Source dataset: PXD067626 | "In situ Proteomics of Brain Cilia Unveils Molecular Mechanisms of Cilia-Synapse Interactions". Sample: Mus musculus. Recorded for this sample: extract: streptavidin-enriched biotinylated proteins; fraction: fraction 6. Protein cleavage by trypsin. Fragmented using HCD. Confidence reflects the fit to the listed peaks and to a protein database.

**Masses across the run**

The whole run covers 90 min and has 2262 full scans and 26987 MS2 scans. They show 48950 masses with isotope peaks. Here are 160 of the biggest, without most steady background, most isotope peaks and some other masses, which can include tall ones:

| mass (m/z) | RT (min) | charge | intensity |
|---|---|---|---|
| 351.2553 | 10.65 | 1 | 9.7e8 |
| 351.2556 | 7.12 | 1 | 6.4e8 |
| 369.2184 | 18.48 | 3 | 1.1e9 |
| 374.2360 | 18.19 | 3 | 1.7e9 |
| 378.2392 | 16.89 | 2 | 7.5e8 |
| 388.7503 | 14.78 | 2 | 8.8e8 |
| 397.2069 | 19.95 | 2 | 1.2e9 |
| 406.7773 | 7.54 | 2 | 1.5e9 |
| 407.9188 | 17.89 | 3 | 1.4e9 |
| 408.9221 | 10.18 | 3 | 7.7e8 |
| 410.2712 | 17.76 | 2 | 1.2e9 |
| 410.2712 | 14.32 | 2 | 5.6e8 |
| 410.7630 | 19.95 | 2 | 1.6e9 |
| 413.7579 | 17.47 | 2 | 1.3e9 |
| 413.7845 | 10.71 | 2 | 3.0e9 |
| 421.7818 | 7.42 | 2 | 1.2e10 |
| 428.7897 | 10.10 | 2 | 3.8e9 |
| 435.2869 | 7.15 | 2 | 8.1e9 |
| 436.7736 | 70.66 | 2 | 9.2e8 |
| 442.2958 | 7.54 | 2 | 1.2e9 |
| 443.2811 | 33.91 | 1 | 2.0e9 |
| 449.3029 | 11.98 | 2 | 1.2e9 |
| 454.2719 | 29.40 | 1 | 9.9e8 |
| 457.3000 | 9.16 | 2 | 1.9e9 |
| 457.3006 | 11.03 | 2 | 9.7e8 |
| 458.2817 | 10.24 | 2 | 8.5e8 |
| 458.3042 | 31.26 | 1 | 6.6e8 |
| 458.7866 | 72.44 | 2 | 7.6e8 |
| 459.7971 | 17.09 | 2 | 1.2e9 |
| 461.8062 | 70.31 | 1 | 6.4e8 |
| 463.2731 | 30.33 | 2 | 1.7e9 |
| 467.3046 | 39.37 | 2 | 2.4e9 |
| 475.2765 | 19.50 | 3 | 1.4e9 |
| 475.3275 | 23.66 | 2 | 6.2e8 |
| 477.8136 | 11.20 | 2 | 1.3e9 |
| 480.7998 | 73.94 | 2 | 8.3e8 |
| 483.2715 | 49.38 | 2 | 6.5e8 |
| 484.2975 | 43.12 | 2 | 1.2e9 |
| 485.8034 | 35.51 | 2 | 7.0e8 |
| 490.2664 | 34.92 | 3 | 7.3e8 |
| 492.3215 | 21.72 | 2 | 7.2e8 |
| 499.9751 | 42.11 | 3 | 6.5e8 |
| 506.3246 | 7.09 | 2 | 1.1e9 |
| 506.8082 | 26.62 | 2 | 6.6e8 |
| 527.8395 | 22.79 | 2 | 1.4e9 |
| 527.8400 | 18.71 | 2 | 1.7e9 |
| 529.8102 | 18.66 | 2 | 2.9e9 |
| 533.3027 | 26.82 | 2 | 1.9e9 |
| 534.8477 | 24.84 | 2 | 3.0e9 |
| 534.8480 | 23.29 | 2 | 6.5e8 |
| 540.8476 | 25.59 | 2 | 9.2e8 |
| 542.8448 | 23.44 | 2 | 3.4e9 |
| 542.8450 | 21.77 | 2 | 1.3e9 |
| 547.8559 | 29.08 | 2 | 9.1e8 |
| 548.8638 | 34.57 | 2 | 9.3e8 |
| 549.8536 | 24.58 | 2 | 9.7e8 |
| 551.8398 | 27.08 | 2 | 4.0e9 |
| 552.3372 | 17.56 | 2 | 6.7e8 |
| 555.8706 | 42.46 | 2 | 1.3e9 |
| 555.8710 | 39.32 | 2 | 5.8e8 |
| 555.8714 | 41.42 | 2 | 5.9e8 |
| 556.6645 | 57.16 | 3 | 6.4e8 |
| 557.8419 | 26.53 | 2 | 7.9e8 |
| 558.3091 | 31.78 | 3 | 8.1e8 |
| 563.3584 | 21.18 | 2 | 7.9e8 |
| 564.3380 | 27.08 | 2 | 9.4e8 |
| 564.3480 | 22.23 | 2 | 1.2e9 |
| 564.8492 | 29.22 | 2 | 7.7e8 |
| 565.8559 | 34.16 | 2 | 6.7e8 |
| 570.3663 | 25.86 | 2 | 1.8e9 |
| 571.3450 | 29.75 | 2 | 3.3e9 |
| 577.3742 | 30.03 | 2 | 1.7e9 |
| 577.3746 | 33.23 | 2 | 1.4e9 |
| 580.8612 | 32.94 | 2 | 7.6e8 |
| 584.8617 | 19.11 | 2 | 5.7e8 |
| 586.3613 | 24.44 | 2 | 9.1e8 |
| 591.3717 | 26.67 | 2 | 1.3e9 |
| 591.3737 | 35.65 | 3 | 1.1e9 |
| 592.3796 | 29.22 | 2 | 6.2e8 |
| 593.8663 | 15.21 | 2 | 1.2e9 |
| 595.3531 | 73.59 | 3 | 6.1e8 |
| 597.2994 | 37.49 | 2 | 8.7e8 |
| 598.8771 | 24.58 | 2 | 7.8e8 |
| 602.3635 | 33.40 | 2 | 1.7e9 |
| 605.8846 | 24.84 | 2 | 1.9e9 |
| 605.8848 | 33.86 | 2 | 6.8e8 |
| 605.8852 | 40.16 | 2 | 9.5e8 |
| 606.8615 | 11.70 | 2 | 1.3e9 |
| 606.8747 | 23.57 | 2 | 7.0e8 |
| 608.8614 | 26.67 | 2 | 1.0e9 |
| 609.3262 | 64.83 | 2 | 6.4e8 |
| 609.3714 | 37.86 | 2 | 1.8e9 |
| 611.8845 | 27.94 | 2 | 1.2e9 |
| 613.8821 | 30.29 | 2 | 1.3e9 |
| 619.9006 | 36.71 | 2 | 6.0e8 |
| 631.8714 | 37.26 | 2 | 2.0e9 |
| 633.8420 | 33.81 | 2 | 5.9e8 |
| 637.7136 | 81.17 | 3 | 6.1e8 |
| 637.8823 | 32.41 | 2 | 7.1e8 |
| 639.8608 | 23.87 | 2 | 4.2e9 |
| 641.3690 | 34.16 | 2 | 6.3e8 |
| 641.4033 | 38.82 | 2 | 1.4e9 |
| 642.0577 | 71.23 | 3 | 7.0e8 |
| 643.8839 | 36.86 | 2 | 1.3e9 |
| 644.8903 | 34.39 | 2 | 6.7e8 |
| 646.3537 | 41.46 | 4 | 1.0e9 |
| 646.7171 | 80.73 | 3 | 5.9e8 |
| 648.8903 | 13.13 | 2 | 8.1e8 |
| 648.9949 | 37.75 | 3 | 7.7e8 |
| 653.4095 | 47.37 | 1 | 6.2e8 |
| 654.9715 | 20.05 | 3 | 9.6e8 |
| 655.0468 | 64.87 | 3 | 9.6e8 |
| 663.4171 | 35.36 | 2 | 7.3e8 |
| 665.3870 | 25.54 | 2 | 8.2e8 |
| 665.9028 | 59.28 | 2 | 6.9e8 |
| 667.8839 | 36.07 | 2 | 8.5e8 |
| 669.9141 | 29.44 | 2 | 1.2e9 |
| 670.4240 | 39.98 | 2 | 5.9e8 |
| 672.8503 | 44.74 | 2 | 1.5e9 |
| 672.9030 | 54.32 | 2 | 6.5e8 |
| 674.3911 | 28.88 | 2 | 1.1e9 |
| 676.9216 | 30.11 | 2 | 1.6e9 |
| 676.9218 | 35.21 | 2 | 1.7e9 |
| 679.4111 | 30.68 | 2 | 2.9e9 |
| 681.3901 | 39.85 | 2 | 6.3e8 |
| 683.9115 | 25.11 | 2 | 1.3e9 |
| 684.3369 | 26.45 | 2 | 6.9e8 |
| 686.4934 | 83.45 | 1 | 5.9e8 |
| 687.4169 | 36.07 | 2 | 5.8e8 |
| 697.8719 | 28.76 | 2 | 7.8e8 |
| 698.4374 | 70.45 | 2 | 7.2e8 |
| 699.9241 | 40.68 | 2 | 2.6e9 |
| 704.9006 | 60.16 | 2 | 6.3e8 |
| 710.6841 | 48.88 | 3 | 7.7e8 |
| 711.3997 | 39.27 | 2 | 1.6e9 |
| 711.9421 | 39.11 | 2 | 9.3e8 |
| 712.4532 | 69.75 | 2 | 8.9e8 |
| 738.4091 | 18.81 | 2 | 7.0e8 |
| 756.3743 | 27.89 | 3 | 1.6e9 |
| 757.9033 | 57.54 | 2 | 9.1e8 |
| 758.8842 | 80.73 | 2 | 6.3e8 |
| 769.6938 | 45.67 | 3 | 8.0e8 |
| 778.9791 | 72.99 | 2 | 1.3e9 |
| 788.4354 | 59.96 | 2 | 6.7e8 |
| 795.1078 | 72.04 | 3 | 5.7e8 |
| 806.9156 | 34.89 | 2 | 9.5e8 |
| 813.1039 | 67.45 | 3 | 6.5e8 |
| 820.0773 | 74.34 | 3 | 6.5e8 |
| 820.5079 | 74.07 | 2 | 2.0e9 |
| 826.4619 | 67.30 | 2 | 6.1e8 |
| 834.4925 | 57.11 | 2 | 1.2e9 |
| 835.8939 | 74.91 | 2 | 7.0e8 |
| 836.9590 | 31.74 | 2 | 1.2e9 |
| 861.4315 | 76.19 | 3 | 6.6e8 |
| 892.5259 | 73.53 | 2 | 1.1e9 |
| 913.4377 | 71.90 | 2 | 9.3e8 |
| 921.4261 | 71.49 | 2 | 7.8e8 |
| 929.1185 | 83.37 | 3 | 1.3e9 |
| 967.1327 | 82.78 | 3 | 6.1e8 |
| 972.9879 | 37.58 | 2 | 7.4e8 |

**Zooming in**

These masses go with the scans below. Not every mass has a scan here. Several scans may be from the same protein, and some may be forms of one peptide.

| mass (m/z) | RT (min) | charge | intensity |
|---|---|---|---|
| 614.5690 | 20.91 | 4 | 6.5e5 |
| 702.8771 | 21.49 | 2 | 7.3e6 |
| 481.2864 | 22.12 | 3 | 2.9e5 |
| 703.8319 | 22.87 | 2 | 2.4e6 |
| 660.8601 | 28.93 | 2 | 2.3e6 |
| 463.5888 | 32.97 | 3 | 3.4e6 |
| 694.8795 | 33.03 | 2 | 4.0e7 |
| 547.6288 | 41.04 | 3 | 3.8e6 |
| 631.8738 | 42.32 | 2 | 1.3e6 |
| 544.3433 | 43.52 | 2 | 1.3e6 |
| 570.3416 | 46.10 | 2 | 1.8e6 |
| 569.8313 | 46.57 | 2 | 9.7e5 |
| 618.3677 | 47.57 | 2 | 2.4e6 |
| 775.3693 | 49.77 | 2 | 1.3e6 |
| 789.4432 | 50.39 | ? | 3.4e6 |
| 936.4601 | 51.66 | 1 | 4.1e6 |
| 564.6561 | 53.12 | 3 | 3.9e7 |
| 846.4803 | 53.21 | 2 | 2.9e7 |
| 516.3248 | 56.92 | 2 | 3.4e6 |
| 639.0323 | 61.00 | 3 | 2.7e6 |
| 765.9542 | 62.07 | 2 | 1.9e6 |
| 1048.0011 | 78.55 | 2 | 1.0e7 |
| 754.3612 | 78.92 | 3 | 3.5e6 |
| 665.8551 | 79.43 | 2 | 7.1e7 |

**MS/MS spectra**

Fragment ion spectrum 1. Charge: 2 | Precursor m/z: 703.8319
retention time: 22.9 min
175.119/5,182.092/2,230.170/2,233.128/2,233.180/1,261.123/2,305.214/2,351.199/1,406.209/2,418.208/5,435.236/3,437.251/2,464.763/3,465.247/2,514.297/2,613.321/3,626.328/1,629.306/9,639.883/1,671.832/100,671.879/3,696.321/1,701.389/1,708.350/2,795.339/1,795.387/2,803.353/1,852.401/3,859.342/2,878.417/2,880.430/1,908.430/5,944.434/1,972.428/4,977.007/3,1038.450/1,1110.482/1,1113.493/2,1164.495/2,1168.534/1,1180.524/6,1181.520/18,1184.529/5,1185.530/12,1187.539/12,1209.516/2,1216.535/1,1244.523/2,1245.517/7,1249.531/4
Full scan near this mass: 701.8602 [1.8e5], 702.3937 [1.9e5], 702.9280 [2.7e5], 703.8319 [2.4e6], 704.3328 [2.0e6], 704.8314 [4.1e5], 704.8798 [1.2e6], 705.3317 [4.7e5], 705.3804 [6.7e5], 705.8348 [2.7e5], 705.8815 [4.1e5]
Peptide: [TMTpro]-C[Carbamidomethyl]M[Oxidation]SC[Carbamidomethyl]LPYR - 0.90
Protein: Receptor-type tyrosine-protein phosphatase zeta (Ptprz1, B9EKR1)
Fragment matches: 175.12 y1 | 305.21 intact tag | 418.21 y3-NH3 | 435.24 y3 | 437.25 a1 | 465.25 b1 | 671.83 parent-CH4SO(2+) | 708.35 y5 | 795.39 y6 | 859.34 b4 | 878.42 y7-CH4SO | 908.43 b5-CH4SO | 944.43 a5 | 972.43 b5

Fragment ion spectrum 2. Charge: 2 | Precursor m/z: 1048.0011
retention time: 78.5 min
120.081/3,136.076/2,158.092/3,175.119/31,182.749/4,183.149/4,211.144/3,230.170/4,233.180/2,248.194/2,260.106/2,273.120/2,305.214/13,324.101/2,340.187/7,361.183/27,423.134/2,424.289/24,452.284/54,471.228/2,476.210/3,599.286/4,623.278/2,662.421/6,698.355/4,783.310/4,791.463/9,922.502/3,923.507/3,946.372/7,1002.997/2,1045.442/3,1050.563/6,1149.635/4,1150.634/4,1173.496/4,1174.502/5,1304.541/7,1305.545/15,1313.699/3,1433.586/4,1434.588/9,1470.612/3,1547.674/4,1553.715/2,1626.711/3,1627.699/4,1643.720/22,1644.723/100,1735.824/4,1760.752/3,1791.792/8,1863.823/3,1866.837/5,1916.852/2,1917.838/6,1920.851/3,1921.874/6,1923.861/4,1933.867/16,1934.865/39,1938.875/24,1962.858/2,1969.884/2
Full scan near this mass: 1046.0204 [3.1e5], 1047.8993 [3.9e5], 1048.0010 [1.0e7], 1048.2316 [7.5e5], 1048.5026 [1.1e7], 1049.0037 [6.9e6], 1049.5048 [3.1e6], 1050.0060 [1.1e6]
Peptide: [TMTpro]-FPLEMQVYC[Carbamidomethyl]FDADR - 0.99
Protein: Receptor-type tyrosine-protein phosphatase zeta (Ptprz1, B9EKR1)
Fragment matches: 120.08 immonium F | 136.08 immonium Y | 158.09 y1-NH3 | 175.12 y1 | 183.15 PL-CO internal | 211.14 PL internal | 260.11 MQ internal | 273.12 y2-NH3 | 305.21 intact tag | 324.10 YC[Carbamidomethyl] internal | 340.19 PLE internal | 361.18 y3 | 423.13 C[Carbamidomethyl]FD internal | 424.29 a1 | 452.28 b1 | 471.23 PLEM internal | 476.21 y4 | 599.29 PLEMQ internal | 623.28 y5 | 662.42 b3 | 698.36 PLEMQV internal | 783.31 y6 | 791.46 b4 | 922.50 b5 | 923.51 b5 M+1 | 946.37 y7 | 1045.44 y8 | 1050.56 b6 | 1149.64 b7 | 1150.63 b7 M+1 | 1173.50 y9 | 1174.50 y9 M+1 | 1304.54 y10 | 1433.59 y11 | 1643.72 y13

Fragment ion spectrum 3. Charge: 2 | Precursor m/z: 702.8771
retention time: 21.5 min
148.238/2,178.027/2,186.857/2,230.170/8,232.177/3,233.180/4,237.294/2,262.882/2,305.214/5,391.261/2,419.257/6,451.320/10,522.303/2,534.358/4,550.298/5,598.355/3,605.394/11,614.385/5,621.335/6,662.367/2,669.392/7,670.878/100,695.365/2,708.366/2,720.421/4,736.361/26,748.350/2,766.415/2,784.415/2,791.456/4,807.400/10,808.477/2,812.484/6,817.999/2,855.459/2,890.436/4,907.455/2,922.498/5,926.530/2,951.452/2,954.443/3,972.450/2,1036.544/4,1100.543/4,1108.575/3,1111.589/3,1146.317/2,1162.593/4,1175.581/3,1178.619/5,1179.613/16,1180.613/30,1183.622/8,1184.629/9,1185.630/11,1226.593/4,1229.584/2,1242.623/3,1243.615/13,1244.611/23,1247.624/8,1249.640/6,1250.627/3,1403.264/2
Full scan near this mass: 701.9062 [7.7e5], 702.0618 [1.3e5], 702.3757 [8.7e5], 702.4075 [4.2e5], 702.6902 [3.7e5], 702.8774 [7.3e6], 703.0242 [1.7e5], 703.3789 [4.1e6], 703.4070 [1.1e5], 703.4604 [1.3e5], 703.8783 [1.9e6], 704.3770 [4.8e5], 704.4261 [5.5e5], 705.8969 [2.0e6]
Peptide: [TMTpro]-NMADAM[Oxidation]K[TMTpro] - 0.99
Protein: ATP-citrate synthase (Acly, Q91V92)
Fragment matches: 305.21 intact tag | 391.26 a1 | 419.26 b1 | 451.32 y1 | 522.30 a2 | 534.36 y2-CH4SO | 550.30 b2 | 598.36 y2 | 605.39 y3-CH4SO | 621.34 b3 | 669.39 y3 | 670.88 parent-CH4SO(2+) | 708.37 a4 | 720.42 y4-CH4SO | 736.36 b4 | 766.42 y4-H2O | 784.42 y4 | 791.46 y5-CH4SO | 807.40 b5 | 855.46 y5 | 890.44 b6-CH4SO | 922.50 y6-CH4SO

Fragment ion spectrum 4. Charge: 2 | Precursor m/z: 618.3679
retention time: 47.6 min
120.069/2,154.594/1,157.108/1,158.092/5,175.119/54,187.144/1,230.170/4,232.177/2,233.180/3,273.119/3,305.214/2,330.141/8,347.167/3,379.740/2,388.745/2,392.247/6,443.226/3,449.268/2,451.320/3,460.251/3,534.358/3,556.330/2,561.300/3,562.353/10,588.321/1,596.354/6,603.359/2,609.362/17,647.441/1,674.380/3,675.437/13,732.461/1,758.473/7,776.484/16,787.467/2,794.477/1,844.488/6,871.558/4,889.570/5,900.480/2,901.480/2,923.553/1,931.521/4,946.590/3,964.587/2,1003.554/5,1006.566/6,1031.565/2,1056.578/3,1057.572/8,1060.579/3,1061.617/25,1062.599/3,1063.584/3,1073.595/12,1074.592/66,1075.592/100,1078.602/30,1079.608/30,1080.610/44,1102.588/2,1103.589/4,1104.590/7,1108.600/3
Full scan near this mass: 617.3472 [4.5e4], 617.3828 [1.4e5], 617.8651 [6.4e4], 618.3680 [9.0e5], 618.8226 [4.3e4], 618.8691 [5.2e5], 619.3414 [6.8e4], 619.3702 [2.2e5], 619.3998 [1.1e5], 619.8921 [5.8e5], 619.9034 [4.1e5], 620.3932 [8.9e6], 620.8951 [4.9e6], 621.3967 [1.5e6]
Peptide: [TMTpro]-SGLLTIGDR - 0.99
Protein: ATP-citrate synthase (Acly, Q91V92)
Fragment matches: 157.11 y1-H2O | 158.09 y1-NH3 | 175.12 y1 | 273.12 y2-NH3 | 305.21 intact tag | 330.14 y3-NH3 | 347.17 y3 | 392.25 b1 | 443.23 y4-NH3 | 449.27 b2 | 460.25 y4 | 534.36 a3 | 561.30 y5 | 562.35 b3 | 609.36 parent-H2O(2+) | 647.44 a4 | 674.38 y6 | 675.44 b4 | 758.47 b5-H2O | 776.48 b5 | 787.47 y7 | 844.49 y8 | 871.56 b6-H2O | 889.57 b6 | 946.59 b7 | 1061.62 b8

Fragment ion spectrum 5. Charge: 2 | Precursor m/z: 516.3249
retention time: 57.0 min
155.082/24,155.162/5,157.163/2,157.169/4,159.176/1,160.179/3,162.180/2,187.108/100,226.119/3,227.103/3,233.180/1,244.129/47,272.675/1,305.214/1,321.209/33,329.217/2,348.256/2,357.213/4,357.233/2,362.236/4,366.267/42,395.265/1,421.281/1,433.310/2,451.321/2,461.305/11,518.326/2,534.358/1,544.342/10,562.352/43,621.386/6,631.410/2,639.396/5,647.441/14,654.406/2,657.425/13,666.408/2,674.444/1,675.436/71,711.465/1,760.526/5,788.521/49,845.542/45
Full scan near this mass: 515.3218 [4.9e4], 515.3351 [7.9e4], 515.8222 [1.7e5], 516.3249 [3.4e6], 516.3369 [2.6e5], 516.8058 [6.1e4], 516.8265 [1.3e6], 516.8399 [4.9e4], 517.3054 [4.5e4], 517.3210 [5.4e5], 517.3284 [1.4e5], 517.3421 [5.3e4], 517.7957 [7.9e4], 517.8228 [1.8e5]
Peptide: [TMTpro]-GVTIIGPA - 0.99
Protein: ATP-citrate synthase (Acly, Q91V92)
Fragment matches: 155.08 GP internal | 187.11 y2 | 226.12 y3-H2O | 244.13 y3 | 305.21 intact tag | 357.21 y4 | 362.24 b1 | 433.31 a2 | 461.31 b2 | 534.36 a3 | 544.34 b3-H2O | 562.35 b3 | 647.44 a4 | 657.43 b4-H2O | 675.44 b4 | 760.53 a5 | 788.52 b5 | 845.54 b6

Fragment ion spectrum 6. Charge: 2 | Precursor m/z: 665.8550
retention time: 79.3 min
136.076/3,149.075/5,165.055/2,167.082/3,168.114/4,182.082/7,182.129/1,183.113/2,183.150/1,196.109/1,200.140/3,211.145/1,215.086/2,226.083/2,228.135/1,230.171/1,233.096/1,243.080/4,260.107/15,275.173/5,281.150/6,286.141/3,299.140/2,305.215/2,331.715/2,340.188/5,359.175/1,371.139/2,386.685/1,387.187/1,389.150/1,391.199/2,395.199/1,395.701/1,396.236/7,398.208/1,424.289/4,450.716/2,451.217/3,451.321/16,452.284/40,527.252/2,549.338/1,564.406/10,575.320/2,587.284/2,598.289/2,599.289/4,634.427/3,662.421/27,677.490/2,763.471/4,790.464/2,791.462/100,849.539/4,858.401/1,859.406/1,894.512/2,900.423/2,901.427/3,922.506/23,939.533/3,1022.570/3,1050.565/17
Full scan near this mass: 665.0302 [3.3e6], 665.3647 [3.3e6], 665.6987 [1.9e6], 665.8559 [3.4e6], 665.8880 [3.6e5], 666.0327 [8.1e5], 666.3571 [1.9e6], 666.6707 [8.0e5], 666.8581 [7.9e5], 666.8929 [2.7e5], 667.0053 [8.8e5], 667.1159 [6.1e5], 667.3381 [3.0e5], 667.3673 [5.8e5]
Relative to scan 2, this peptide measures about 764.29 Da lighter. The peaks in common include scan 2's b1, b3, b4, b5 and b6. Moved by the same mass: scan 2's y7 to 182.08 (y1 here), y8 to 281.15 (y2 here).
Peptide: [TMTpro]-FPLEMQVY - 0.99
Protein: Receptor-type tyrosine-protein phosphatase zeta (Ptprz1, B9EKR1)
Fragment matches: 136.08 immonium Y | 182.08 y1 | 183.15 PL-CO internal | 200.14 QV-CO internal | 211.15 PL internal | 228.14 QV internal | 260.11 MQ internal | 281.15 y2 | 305.22 intact tag | 340.19 PLE internal | 359.18 MQV internal | 371.14 EMQ-H2O internal | 389.15 EMQ internal | 391.20 y3-H2O | 424.29 a1 | 452.28 b1 | 549.34 b2 | 599.29 PLEMQ internal | 634.43 a3 | 662.42 b3 | 763.47 a4 | 791.46 b4 | 894.51 a5 | 922.51 b5 | 1022.57 a6 | 1050.57 b6

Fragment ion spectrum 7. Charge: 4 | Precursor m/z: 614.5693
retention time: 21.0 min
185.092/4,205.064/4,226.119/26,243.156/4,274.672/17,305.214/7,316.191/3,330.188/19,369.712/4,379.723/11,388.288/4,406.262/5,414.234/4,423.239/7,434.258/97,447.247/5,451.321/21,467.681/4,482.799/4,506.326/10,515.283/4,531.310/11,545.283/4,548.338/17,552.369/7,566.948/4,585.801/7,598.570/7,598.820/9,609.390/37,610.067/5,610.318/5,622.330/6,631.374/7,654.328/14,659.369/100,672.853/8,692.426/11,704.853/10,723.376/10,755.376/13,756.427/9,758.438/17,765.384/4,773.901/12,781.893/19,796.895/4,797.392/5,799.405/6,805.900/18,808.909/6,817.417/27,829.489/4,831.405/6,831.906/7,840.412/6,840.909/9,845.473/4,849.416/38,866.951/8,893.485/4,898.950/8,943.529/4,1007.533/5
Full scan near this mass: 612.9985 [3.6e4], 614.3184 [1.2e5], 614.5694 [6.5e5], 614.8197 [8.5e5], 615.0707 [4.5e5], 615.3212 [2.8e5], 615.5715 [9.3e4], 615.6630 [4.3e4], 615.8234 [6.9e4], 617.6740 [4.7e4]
Peptide: [TMTpro]-EPQVSTTTHYNHM[Oxidation]GTK[TMTpro] - 0.99
Protein: Receptor-type tyrosine-protein phosphatase zeta (Ptprz1, B9EKR1)
Fragment matches: 205.06 M[Oxidation]G internal | 226.12 PQ internal | 305.21 intact tag | 369.71 y4-H2O(2+) | 406.26 a1 | 434.26 b1 | 447.25 y5(2+) | 451.32 y1 | 531.31 b2 | 552.37 y2 | 585.80 y7(2+) | 598.57 parent-CH4SO(4+) | 598.82 parent-CH4SO(4+) M+1 | 609.39 y3 | 610.07 parent-H2O(4+) | 610.32 parent-NH3(4+) | 622.33 y8-CH4SO(2+) | 631.37 a3 | 654.33 y8(2+) | 659.37 b3 | 672.85 y9-CH4SO(2+) | 692.43 y4-CH4SO | 704.85 y9(2+) | 723.38 y10-CH4SO(2+) | 755.38 y10(2+) | 756.43 y4 | 758.44 b4 | 773.90 y11-CH4SO(2+) | 781.89 b11(2+) | 796.90 y11-H2O(2+) | 797.39 y11-NH3(2+) | 805.90 y11(2+) | 817.42 y12-CH4SO(2+) | 829.49 y5-CH4SO | 840.41 y12-H2O(2+) | 840.91 y12-NH3(2+) | 845.47 b5 | 849.42 y12(2+) | 866.95 y13-CH4SO(2+) | 893.49 y5 | 898.95 y13(2+) | 943.53 y6-CH4SO | 1007.53 y6

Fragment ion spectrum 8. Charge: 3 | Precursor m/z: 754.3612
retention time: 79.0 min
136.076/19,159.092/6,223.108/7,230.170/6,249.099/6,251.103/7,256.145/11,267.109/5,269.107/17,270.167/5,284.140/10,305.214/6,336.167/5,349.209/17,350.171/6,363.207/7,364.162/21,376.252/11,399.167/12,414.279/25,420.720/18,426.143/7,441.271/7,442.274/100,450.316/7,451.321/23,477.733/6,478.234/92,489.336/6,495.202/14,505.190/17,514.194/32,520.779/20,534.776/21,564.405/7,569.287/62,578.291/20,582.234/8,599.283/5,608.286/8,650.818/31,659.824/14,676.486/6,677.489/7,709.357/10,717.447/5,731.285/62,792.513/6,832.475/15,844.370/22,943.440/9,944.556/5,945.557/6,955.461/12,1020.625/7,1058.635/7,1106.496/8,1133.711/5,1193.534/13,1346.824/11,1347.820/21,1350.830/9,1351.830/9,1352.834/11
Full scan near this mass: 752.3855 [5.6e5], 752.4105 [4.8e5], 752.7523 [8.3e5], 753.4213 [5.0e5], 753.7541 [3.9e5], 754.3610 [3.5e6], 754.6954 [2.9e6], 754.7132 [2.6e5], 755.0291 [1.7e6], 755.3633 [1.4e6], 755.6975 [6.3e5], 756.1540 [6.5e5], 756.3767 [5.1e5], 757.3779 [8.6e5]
Peptide: [TMTpro]-HPWDDISYVLPEHMSM - 0.99
Protein: ATP-citrate synthase (Acly, Q91V92)
Fragment matches: 136.08 immonium Y | 159.09 immonium W | 223.11 SY-CO internal | 249.10 EH-H2O internal | 251.10 SY internal | 256.15 PW-CO internal | 267.11 EH internal | 269.11 HM internal | 270.17 b2(2+) | 284.14 PW internal | 305.21 intact tag | 350.17 SYV internal | 363.21 b3(2+) | 364.16 PEH internal | 399.17 PWD internal | 414.28 a1 | 420.72 b4(2+) | 442.27 b1 | 478.23 b5(2+) | 495.20 PEHM internal | 505.19 y4 | 514.19 PWDD internal | 534.78 b6(2+) | 569.29 b7-H2O(2+) | 578.29 b7(2+) | 582.23 PEHMS internal | 650.82 b8-H2O(2+) | 659.82 b8(2+) | 709.36 b9(2+) | 731.29 y6 | 844.37 y7 | 943.44 y8 | 955.46 b5 | 1106.50 y9 | 1193.53 y10

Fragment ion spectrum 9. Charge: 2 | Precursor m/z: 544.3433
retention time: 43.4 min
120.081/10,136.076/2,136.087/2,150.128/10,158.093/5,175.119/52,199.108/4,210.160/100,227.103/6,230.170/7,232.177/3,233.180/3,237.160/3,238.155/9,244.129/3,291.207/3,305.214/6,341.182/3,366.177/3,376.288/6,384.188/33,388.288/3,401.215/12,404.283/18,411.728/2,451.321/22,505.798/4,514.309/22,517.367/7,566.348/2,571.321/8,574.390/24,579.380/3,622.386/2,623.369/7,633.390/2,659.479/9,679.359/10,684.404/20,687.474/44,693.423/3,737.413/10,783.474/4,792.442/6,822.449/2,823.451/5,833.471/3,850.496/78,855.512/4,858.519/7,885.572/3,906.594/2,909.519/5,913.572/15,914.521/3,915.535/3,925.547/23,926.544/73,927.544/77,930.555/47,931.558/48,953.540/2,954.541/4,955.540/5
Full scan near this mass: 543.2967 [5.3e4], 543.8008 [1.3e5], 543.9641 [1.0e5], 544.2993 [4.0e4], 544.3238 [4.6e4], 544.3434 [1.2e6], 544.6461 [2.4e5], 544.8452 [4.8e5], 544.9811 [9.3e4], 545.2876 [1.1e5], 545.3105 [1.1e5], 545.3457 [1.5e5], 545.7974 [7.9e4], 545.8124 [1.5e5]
Peptide: [TMTpro]-VLGIPER - 0.90
Protein: X-linked retinitis pigmentosa GTPase regulator (Rpgr, Q9R0X5)
Fragment matches: 158.09 y1-NH3 | 175.12 y1 | 305.21 intact tag | 376.29 a1 | 384.19 y3-NH3 | 401.22 y3 | 404.28 b1 | 517.37 b2 | 571.32 y5 | 574.39 b3 | 659.48 a4 | 684.40 y6 | 687.47 b4 | 885.57 a6 | 913.57 b6

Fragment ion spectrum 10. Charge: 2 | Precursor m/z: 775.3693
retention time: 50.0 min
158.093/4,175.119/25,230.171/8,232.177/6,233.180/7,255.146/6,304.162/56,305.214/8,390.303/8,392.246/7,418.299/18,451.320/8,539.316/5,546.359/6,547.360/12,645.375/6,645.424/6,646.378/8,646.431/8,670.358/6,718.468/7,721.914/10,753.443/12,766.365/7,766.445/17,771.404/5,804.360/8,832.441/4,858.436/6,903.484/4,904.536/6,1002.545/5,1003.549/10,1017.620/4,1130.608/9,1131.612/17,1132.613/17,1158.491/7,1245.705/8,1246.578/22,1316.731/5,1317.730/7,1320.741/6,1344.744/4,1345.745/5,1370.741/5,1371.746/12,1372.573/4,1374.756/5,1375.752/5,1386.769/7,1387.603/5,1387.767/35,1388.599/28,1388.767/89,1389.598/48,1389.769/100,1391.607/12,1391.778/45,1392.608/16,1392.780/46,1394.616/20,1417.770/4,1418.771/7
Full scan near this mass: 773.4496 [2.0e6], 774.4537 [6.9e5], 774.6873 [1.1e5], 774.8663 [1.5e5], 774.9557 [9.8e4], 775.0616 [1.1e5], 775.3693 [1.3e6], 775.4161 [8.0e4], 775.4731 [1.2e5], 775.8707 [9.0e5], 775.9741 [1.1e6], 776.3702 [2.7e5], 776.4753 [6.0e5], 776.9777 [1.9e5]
Peptide: [TMTpro]-SFMTSIC[Carbamidomethyl]DER - 0.99
Protein: ATP-citrate synthase (Acly, Q91V92)
Fragment matches: 158.09 y1-NH3 | 175.12 y1 | 304.16 y2 | 305.21 intact tag | 392.25 b1 | 539.32 b2 | 670.36 b3 | 766.37 parent-H2O(2+) | 771.40 b4 | 858.44 b5 | 1158.49 y9 | 1246.58 b8

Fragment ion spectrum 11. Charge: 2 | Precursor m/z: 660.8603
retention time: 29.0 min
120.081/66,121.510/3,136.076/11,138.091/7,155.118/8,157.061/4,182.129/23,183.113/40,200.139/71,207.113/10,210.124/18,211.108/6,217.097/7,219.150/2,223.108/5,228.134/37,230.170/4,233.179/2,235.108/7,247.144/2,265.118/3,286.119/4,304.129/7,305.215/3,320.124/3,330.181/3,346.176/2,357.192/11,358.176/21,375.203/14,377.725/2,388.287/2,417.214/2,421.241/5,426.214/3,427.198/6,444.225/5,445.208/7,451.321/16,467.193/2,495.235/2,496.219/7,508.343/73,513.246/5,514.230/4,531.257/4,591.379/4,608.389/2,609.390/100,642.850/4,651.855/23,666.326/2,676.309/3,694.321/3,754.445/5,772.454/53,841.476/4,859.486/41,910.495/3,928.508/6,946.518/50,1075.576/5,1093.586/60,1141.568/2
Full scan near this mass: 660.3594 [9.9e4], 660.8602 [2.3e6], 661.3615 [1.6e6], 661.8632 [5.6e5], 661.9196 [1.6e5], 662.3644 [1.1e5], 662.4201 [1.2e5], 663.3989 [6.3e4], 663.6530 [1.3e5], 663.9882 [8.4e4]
Peptide: QVFSSYTGK[TMTpro] - 0.99
Protein: Receptor-type tyrosine-protein phosphatase zeta (Ptprz1, B9EKR1)
Fragment matches: 120.08 immonium F | 136.08 immonium Y | 200.14 a2 | 207.11 FS-CO internal | 210.12 b2-H2O | 211.11 b2-NH3 | 217.10 FS-H2O internal | 219.15 VF-CO internal | 228.13 b2 | 235.11 FS internal | 247.14 VF internal | 265.12 YT internal | 305.22 intact tag | 357.19 b3-H2O | 358.18 b3-NH3 | 375.20 b3 | 377.73 y4-H2O(2+) | 421.24 y5-H2O(2+) | 444.23 b4-H2O | 445.21 b4-NH3 | 451.32 y1 | 508.34 y2 | 531.26 b5-H2O | 591.38 y3-H2O | 609.39 y3 | 651.86 parent-H2O(2+) | 694.32 b6-H2O | 754.45 y4-H2O | 772.45 y4 | 841.48 y5-H2O | 859.49 y5 | 928.51 y6-H2O | 946.52 y6 | 1075.58 y7-H2O | 1093.59 y7

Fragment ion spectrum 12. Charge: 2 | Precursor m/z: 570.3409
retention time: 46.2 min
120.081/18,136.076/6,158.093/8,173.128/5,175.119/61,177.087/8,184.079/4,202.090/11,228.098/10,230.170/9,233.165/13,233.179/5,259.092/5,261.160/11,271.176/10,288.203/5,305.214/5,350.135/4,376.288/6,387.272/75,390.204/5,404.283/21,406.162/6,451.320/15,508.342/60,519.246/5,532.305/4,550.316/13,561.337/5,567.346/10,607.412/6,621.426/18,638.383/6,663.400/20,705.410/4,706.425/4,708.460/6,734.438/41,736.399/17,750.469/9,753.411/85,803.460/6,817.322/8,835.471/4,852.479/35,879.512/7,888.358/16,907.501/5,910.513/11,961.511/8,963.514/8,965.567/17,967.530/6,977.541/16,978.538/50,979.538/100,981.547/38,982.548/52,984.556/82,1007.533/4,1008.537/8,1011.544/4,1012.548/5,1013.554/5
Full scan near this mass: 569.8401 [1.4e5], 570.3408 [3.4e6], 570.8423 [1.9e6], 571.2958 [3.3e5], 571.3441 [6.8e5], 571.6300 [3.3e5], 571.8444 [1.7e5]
Peptide: [TMTpro]-VYADVLR - 0.99
Protein: COP9 signalosome complex subunit 7a (Cops7a, Q9CZ04)
Fragment matches: 136.08 immonium Y | 158.09 y1-NH3 | 175.12 y1 | 271.18 y2-NH3 | 288.20 y2 | 305.21 intact tag | 350.14 YAD internal | 376.29 a1 | 387.27 y3 | 404.28 b1 | 561.34 parent-H2O(2+) | 567.35 b2 | 638.38 b3 | 736.40 y6 | 753.41 b4 | 852.48 b5 | 965.57 b6

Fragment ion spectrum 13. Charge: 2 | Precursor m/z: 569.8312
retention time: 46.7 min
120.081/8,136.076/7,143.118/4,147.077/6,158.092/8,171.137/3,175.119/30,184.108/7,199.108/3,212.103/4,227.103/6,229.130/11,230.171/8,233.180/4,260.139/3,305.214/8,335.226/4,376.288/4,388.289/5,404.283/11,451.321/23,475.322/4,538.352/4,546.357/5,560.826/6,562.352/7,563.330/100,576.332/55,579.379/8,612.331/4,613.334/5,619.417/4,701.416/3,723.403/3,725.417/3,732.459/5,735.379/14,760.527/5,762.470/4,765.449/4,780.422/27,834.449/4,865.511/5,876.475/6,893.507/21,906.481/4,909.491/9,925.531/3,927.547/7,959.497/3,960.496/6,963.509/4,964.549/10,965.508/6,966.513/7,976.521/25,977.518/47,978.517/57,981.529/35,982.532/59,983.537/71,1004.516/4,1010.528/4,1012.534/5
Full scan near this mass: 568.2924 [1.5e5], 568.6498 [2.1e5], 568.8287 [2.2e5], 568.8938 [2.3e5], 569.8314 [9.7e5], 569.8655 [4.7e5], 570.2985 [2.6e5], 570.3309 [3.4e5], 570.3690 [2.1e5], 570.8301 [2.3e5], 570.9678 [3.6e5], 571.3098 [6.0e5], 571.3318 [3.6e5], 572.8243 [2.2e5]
Peptide: [TMTpro]-VGDFGLAR - 0.99
Protein: Cyclin-dependent kinase 11B (Cdk11b, P24788) (or a close relative)
Fragment matches: 120.08 immonium F | 158.09 y1-NH3 | 175.12 y1 | 229.13 y2-NH3 | 305.21 intact tag | 376.29 a1 | 404.28 b1 | 560.83 parent-H2O(2+) | 563.33 y5 | 576.33 b3 | 723.40 b4 | 735.38 y7 | 780.42 b5 | 865.51 a6 | 893.51 b6 | 964.55 b7

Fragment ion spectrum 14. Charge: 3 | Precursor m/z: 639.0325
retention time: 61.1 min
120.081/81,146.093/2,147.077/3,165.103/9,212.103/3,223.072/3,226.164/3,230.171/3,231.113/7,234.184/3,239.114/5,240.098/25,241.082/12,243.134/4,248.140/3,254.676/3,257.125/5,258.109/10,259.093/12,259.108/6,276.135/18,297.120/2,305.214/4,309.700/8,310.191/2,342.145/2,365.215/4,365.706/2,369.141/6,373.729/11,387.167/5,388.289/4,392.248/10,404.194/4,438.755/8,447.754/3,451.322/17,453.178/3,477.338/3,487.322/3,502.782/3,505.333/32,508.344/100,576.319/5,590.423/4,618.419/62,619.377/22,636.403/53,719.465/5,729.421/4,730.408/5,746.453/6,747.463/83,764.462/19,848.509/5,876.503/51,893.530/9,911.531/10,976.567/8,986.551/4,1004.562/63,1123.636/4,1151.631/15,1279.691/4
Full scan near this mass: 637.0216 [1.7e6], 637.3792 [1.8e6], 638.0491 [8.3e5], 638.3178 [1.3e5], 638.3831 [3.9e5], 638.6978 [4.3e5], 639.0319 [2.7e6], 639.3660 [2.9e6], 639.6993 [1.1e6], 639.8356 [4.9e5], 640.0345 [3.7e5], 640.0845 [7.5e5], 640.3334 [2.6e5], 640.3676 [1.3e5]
Peptide: [TMTpro]-SLLEEQFQQGK[TMTpro] - 0.99
Protein: Small ribosomal subunit protein eS8 (Rps8, P62242)
Fragment matches: 120.08 immonium F | 226.16 y1(2+) | 240.10 EQ-H2O internal | 241.08 EE-H2O internal | 243.13 LE internal | 248.14 QF-CO internal | 254.68 y2(2+) | 257.13 QQ internal | 258.11 EQ internal | 259.09 EE internal | 276.14 QF internal | 305.21 intact tag | 310.19 y3-NH3(2+) | 392.25 b1 | 404.19 QFQ internal | 447.75 y5-NH3(2+) | 451.32 y1 | 477.34 a2 | 487.32 b2-H2O | 505.33 b2 | 508.34 y2 | 590.42 a3 | 618.42 b3 | 619.38 y3-NH3 | 636.40 y3 | 719.47 a4 | 746.45 y4-H2O | 747.46 b4 | 764.46 y4 | 848.51 a5 | 876.50 b5 | 911.53 y5 | 976.57 a6 | 986.55 b6-H2O | 1004.56 b6 | 1123.64 a7 | 1151.63 b7 | 1279.69 b8

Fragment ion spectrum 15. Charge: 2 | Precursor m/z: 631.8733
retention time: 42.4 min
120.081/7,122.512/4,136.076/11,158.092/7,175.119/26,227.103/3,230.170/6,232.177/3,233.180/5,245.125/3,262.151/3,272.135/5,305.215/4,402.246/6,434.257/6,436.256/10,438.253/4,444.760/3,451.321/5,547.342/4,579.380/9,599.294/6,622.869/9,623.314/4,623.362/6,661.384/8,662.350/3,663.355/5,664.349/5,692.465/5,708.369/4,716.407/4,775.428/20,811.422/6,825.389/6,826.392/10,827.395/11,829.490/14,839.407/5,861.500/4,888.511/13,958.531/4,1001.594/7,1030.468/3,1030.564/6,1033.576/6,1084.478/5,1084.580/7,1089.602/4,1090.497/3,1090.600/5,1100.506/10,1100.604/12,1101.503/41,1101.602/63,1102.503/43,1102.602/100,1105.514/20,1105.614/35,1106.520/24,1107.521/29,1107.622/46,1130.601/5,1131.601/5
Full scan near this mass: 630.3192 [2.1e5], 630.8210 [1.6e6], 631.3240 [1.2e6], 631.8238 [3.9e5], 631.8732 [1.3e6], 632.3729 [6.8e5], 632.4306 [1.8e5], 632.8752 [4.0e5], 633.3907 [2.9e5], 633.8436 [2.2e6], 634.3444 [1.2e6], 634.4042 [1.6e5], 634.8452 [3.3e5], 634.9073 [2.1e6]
Peptide: [TMTpro]-ELNNIISR - 0.99
Protein: ATP-citrate synthase (Acly, Q91V92)
Fragment matches: 158.09 y1-NH3 | 175.12 y1 | 245.13 y2-NH3 | 262.15 y2 | 305.22 intact tag | 434.26 b1 | 547.34 b2 | 622.87 parent-H2O(2+) | 623.36 parent-NH3(2+) | 661.38 b3 | 716.41 y6 | 775.43 b4 | 829.49 y7 | 888.51 b5 | 1001.59 b6

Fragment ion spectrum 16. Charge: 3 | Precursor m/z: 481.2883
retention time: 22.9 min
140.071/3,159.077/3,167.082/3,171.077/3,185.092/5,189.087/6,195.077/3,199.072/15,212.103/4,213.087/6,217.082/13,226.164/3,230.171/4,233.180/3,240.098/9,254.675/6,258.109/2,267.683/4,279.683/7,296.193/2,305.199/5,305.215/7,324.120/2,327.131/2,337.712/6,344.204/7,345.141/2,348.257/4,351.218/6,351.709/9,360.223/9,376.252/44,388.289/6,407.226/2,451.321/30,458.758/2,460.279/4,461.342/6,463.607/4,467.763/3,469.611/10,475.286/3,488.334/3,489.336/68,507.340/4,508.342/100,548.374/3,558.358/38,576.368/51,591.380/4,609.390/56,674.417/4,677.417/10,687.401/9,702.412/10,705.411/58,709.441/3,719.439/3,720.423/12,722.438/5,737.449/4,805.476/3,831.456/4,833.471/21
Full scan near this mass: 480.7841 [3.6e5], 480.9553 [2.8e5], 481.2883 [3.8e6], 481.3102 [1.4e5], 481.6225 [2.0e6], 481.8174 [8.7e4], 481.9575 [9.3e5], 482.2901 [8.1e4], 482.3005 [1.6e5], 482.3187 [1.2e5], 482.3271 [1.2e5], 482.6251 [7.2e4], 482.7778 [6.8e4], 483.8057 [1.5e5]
Peptide: [TMTpro]-AISEQTGK[TMTpro] - 0.99
Protein: ATP-citrate synthase (Acly, Q91V92)
Fragment matches: 159.08 TG internal | 189.09 SE-CO internal | 199.07 SE-H2O internal | 217.08 SE internal | 226.16 y1(2+) | 240.10 EQ-H2O internal | 254.68 y2(2+) | 258.11 EQ internal | 296.19 y3-H2O(2+) | 305.20 y3(2+) | 305.22 intact tag | 327.13 SEQ-H2O internal | 345.14 SEQ internal | 348.26 a1 | 360.22 y4-H2O(2+) | 376.25 b1 | 451.32 y1 | 461.34 a2 | 475.29 parent-H2O(3+) | 489.34 b2 | 508.34 y2 | 548.37 a3 | 558.36 b3-H2O | 576.37 b3 | 591.38 y3-H2O | 609.39 y3 | 677.42 a4 | 687.40 b4-H2O | 705.41 b4 | 719.44 y4-H2O | 720.42 y4-NH3 | 737.45 y4 | 805.48 a5 | 833.47 b5

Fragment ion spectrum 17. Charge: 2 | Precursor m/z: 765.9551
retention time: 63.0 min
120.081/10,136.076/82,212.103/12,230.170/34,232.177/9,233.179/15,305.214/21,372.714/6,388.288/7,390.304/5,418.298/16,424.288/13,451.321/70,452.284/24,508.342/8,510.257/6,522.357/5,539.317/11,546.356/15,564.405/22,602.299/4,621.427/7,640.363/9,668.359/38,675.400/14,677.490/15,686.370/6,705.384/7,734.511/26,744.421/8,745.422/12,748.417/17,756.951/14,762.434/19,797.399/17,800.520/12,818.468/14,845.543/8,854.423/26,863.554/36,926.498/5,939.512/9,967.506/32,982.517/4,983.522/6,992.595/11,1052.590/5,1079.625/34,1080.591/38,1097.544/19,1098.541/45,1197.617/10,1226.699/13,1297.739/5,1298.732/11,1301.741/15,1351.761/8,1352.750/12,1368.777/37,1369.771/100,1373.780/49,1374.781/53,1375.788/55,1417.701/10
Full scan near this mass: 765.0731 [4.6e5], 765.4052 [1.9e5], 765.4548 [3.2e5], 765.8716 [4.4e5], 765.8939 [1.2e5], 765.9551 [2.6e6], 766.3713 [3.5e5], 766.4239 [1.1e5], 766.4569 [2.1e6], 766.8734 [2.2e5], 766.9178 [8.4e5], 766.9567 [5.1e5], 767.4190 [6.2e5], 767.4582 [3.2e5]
Peptide: [TMTpro]-FSEQ[Deamidated]GLLK[TMTpro] - 0.99
Protein: Receptor-type tyrosine-protein phosphatase zeta (Ptprz1, B9EKR1)
Fragment matches: 120.08 immonium F | 305.21 intact tag | 424.29 a1 | 451.32 y1 | 452.28 b1 | 539.32 b2 | 564.41 y2 | 640.36 a3 | 668.36 b3 | 677.49 y3 | 734.51 y4 | 756.95 parent-H2O(2+) | 797.40 b4 | 854.42 b5 | 863.55 y5 | 939.51 a6 | 967.51 b6 | 992.60 y6 | 1052.59 a7 | 1079.63 y7 | 1080.59 b7

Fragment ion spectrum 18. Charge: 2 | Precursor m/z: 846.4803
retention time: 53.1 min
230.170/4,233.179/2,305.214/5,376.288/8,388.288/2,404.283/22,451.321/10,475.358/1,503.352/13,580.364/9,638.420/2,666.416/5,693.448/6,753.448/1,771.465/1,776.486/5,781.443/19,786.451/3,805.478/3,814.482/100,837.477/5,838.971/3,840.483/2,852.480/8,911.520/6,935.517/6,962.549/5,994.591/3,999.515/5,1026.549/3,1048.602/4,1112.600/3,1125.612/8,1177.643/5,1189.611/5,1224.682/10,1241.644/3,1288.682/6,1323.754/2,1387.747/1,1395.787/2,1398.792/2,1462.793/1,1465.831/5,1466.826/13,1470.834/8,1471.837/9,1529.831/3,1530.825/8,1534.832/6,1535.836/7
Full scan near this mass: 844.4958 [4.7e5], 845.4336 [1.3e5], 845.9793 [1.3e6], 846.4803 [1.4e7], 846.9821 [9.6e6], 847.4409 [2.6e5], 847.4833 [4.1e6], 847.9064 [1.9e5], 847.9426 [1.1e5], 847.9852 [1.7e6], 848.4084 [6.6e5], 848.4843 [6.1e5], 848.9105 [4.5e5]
Peptide: [TMTpro]-VVYDAM[Oxidation]IEK[TMTpro] - 0.99
Protein: Receptor-type tyrosine-protein phosphatase zeta (Ptprz1, B9EKR1)
Fragment matches: 305.21 intact tag | 376.29 a1 | 404.28 b1 | 451.32 y1 | 475.36 a2 | 503.35 b2 | 580.36 y2 | 638.42 a3 | 666.42 b3 | 693.45 y3 | 753.45 a4 | 776.49 y4-CH4SO | 781.44 b4 | 814.48 parent-CH4SO(2+) | 837.48 parent-H2O(2+) | 840.48 y4 | 852.48 b5 | 911.52 y5 | 935.52 b6-CH4SO | 962.55 y6-CH4SO | 999.52 b6 | 1026.55 y6 | 1048.60 b7-CH4SO | 1112.60 b7 | 1125.61 y7-CH4SO | 1177.64 b8-CH4SO | 1189.61 y7 | 1224.68 y8-CH4SO | 1241.64 b8 | 1288.68 y8

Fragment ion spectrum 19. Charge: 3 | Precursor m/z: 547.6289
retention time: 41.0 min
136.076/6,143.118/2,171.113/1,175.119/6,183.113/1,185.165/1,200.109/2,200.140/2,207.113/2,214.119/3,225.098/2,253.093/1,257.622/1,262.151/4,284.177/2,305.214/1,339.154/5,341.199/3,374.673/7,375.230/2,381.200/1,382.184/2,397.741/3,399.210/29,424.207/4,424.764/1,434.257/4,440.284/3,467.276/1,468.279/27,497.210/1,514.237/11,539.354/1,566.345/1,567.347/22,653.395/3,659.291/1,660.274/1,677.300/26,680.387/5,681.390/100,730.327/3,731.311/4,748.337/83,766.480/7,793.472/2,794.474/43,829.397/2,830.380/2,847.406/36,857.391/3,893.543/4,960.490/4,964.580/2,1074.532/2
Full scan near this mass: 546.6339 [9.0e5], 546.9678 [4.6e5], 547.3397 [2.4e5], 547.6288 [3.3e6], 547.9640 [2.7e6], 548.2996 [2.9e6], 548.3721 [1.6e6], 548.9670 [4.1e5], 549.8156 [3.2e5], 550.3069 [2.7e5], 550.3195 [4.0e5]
Peptide: [TMTpro]-YVNIVAYDHSR - 0.99
Protein: Receptor-type tyrosine-protein phosphatase zeta (Ptprz1, B9EKR1)
Fragment matches: 136.08 immonium Y | 143.12 VA-CO internal | 171.11 VA internal | 175.12 y1 | 200.11 y3(2+) | 214.12 VN internal | 225.10 HS internal | 253.09 DH internal | 257.62 y4(2+) | 262.15 y2 | 305.21 intact tag | 339.15 y5(2+) | 374.67 y6(2+) | 381.20 y3-H2O | 382.18 y3-NH3 | 399.21 y3 | 424.21 y7(2+) | 440.28 a1 | 468.28 b1 | 497.21 y4-NH3 | 514.24 y4 | 539.35 a2 | 567.35 b2 | 653.40 a3 | 659.29 y5-H2O | 660.27 y5-NH3 | 677.30 y5 | 681.39 b3 | 730.33 y6-H2O | 731.31 y6-NH3 | 748.34 y6 | 766.48 a4 | 794.47 b4 | 829.40 y7-H2O | 830.38 y7-NH3 | 847.41 y7 | 893.54 b5 | 960.49 y8 | 964.58 b6 | 1074.53 y9

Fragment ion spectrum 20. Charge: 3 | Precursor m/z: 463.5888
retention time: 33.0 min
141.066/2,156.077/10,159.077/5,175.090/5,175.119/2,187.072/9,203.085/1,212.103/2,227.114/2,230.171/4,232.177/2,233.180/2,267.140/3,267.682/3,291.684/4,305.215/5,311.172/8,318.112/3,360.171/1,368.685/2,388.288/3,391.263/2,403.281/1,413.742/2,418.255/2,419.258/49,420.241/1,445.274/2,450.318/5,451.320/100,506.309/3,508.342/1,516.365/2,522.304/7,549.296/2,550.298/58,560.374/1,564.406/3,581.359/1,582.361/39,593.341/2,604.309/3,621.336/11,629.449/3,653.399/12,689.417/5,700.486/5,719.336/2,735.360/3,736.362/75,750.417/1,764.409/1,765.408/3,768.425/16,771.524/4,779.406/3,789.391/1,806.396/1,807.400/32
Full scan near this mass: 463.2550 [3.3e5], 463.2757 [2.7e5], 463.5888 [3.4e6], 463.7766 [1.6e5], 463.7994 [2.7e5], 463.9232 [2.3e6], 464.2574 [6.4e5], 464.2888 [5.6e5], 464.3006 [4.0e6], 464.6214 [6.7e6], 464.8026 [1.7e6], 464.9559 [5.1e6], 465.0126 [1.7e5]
Against scan 3, this peptide measures about 16.00 Da lighter. Shared peaks include scan 3's b1, b2, b3, b4, b5 and y1. Moved by the same mass: that scan's y2 to 582.36, y3 to 653.40, y4 to 768.43.
Peptide: [TMTpro]-NMADAMK[TMTpro] - 0.99
Protein: ATP-citrate synthase (Acly, Q91V92)
Fragment matches: 159.08 AD-CO internal | 175.09 MA-CO internal | 187.07 AD internal | 203.09 MA internal | 291.68 y2(2+) | 305.22 intact tag | 318.11 MAD internal | 391.26 a1 | 419.26 b1 | 451.32 y1 | 522.30 a2 | 550.30 b2 | 582.36 y2 | 593.34 a3 | 604.31 b3-NH3 | 621.34 b3 | 653.40 y3 | 719.34 b4-NH3 | 736.36 b4 | 750.42 y4-H2O | 768.43 y4 | 779.41 a5 | 789.39 b5-H2O | 807.40 b5

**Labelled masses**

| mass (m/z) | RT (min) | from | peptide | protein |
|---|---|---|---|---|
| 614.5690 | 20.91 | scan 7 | [TMTpro]-EPQVSTTTHYNHM[Oxidation]GTK[TMTpro] | Ptprz1 |
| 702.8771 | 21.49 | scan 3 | [TMTpro]-NMADAM[Oxidation]K[TMTpro] | Acly |
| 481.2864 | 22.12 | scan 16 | [TMTpro]-AISEQTGK[TMTpro] | Acly |
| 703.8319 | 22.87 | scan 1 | [TMTpro]-C[Carbamidomethyl]M[Oxidation]SC[Carbamidomethyl]LPYR | Ptprz1 |
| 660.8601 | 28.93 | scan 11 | QVFSSYTGK[TMTpro] | Ptprz1 |
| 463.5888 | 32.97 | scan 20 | [TMTpro]-NMADAMK[TMTpro] | Acly |
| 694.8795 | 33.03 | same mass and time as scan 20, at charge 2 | [TMTpro]-NMADAMK[TMTpro] | Acly |
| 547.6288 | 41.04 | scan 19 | [TMTpro]-YVNIVAYDHSR | Ptprz1 |
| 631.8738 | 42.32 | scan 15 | [TMTpro]-ELNNIISR | Acly |
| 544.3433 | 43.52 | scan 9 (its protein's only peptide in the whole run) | [TMTpro]-VLGIPER | Rpgr (rests on one peptide) |
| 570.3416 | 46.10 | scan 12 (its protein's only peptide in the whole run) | [TMTpro]-VYADVLR | Cops7a (rests on one peptide) |
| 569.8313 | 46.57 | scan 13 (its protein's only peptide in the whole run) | [TMTpro]-VGDFGLAR | Cdk11b (or a close relative) (rests on one peptide) |
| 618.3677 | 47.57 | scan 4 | [TMTpro]-SGLLTIGDR | Acly |
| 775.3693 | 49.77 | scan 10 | [TMTpro]-SFMTSIC[Carbamidomethyl]DER | Acly |
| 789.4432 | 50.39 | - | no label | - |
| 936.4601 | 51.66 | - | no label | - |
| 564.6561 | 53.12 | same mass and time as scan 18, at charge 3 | [TMTpro]-VVYDAM[Oxidation]IEK[TMTpro] | Ptprz1 |
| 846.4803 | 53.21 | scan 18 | [TMTpro]-VVYDAM[Oxidation]IEK[TMTpro] | Ptprz1 |
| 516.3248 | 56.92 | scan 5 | [TMTpro]-GVTIIGPA | Acly |
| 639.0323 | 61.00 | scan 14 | [TMTpro]-SLLEEQFQQGK[TMTpro] | Rps8 |
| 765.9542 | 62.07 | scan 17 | [TMTpro]-FSEQ[Deamidated]GLLK[TMTpro] | Ptprz1 |
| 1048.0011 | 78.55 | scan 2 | [TMTpro]-FPLEMQVYC[Carbamidomethyl]FDADR | Ptprz1 |
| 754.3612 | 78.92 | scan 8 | [TMTpro]-HPWDDISYVLPEHMSM | Acly |
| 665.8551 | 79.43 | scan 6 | [TMTpro]-FPLEMQVY | Ptprz1 |

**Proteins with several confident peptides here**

- Scans 1, 2, 6, 7, 11, 17, 18 and 19: 8 peptides of Receptor-type tyrosine-protein phosphatase zeta (Ptprz1, B9EKR1). These scans cover residues 149-162, 295-303, 337-345, 458-473, 1276-1283, 1448-1455 and 1753-1763 of its 2312 residues.
- Scans 3, 4, 5, 8, 10, 15, 16 and 20: 7 peptides of ATP-citrate synthase (Acly, Q91V92). These scans cover residues 5-12, 545-551, 607-614, 659-666, 829-838, 916-924 and 1076-1091 of its 1091 residues.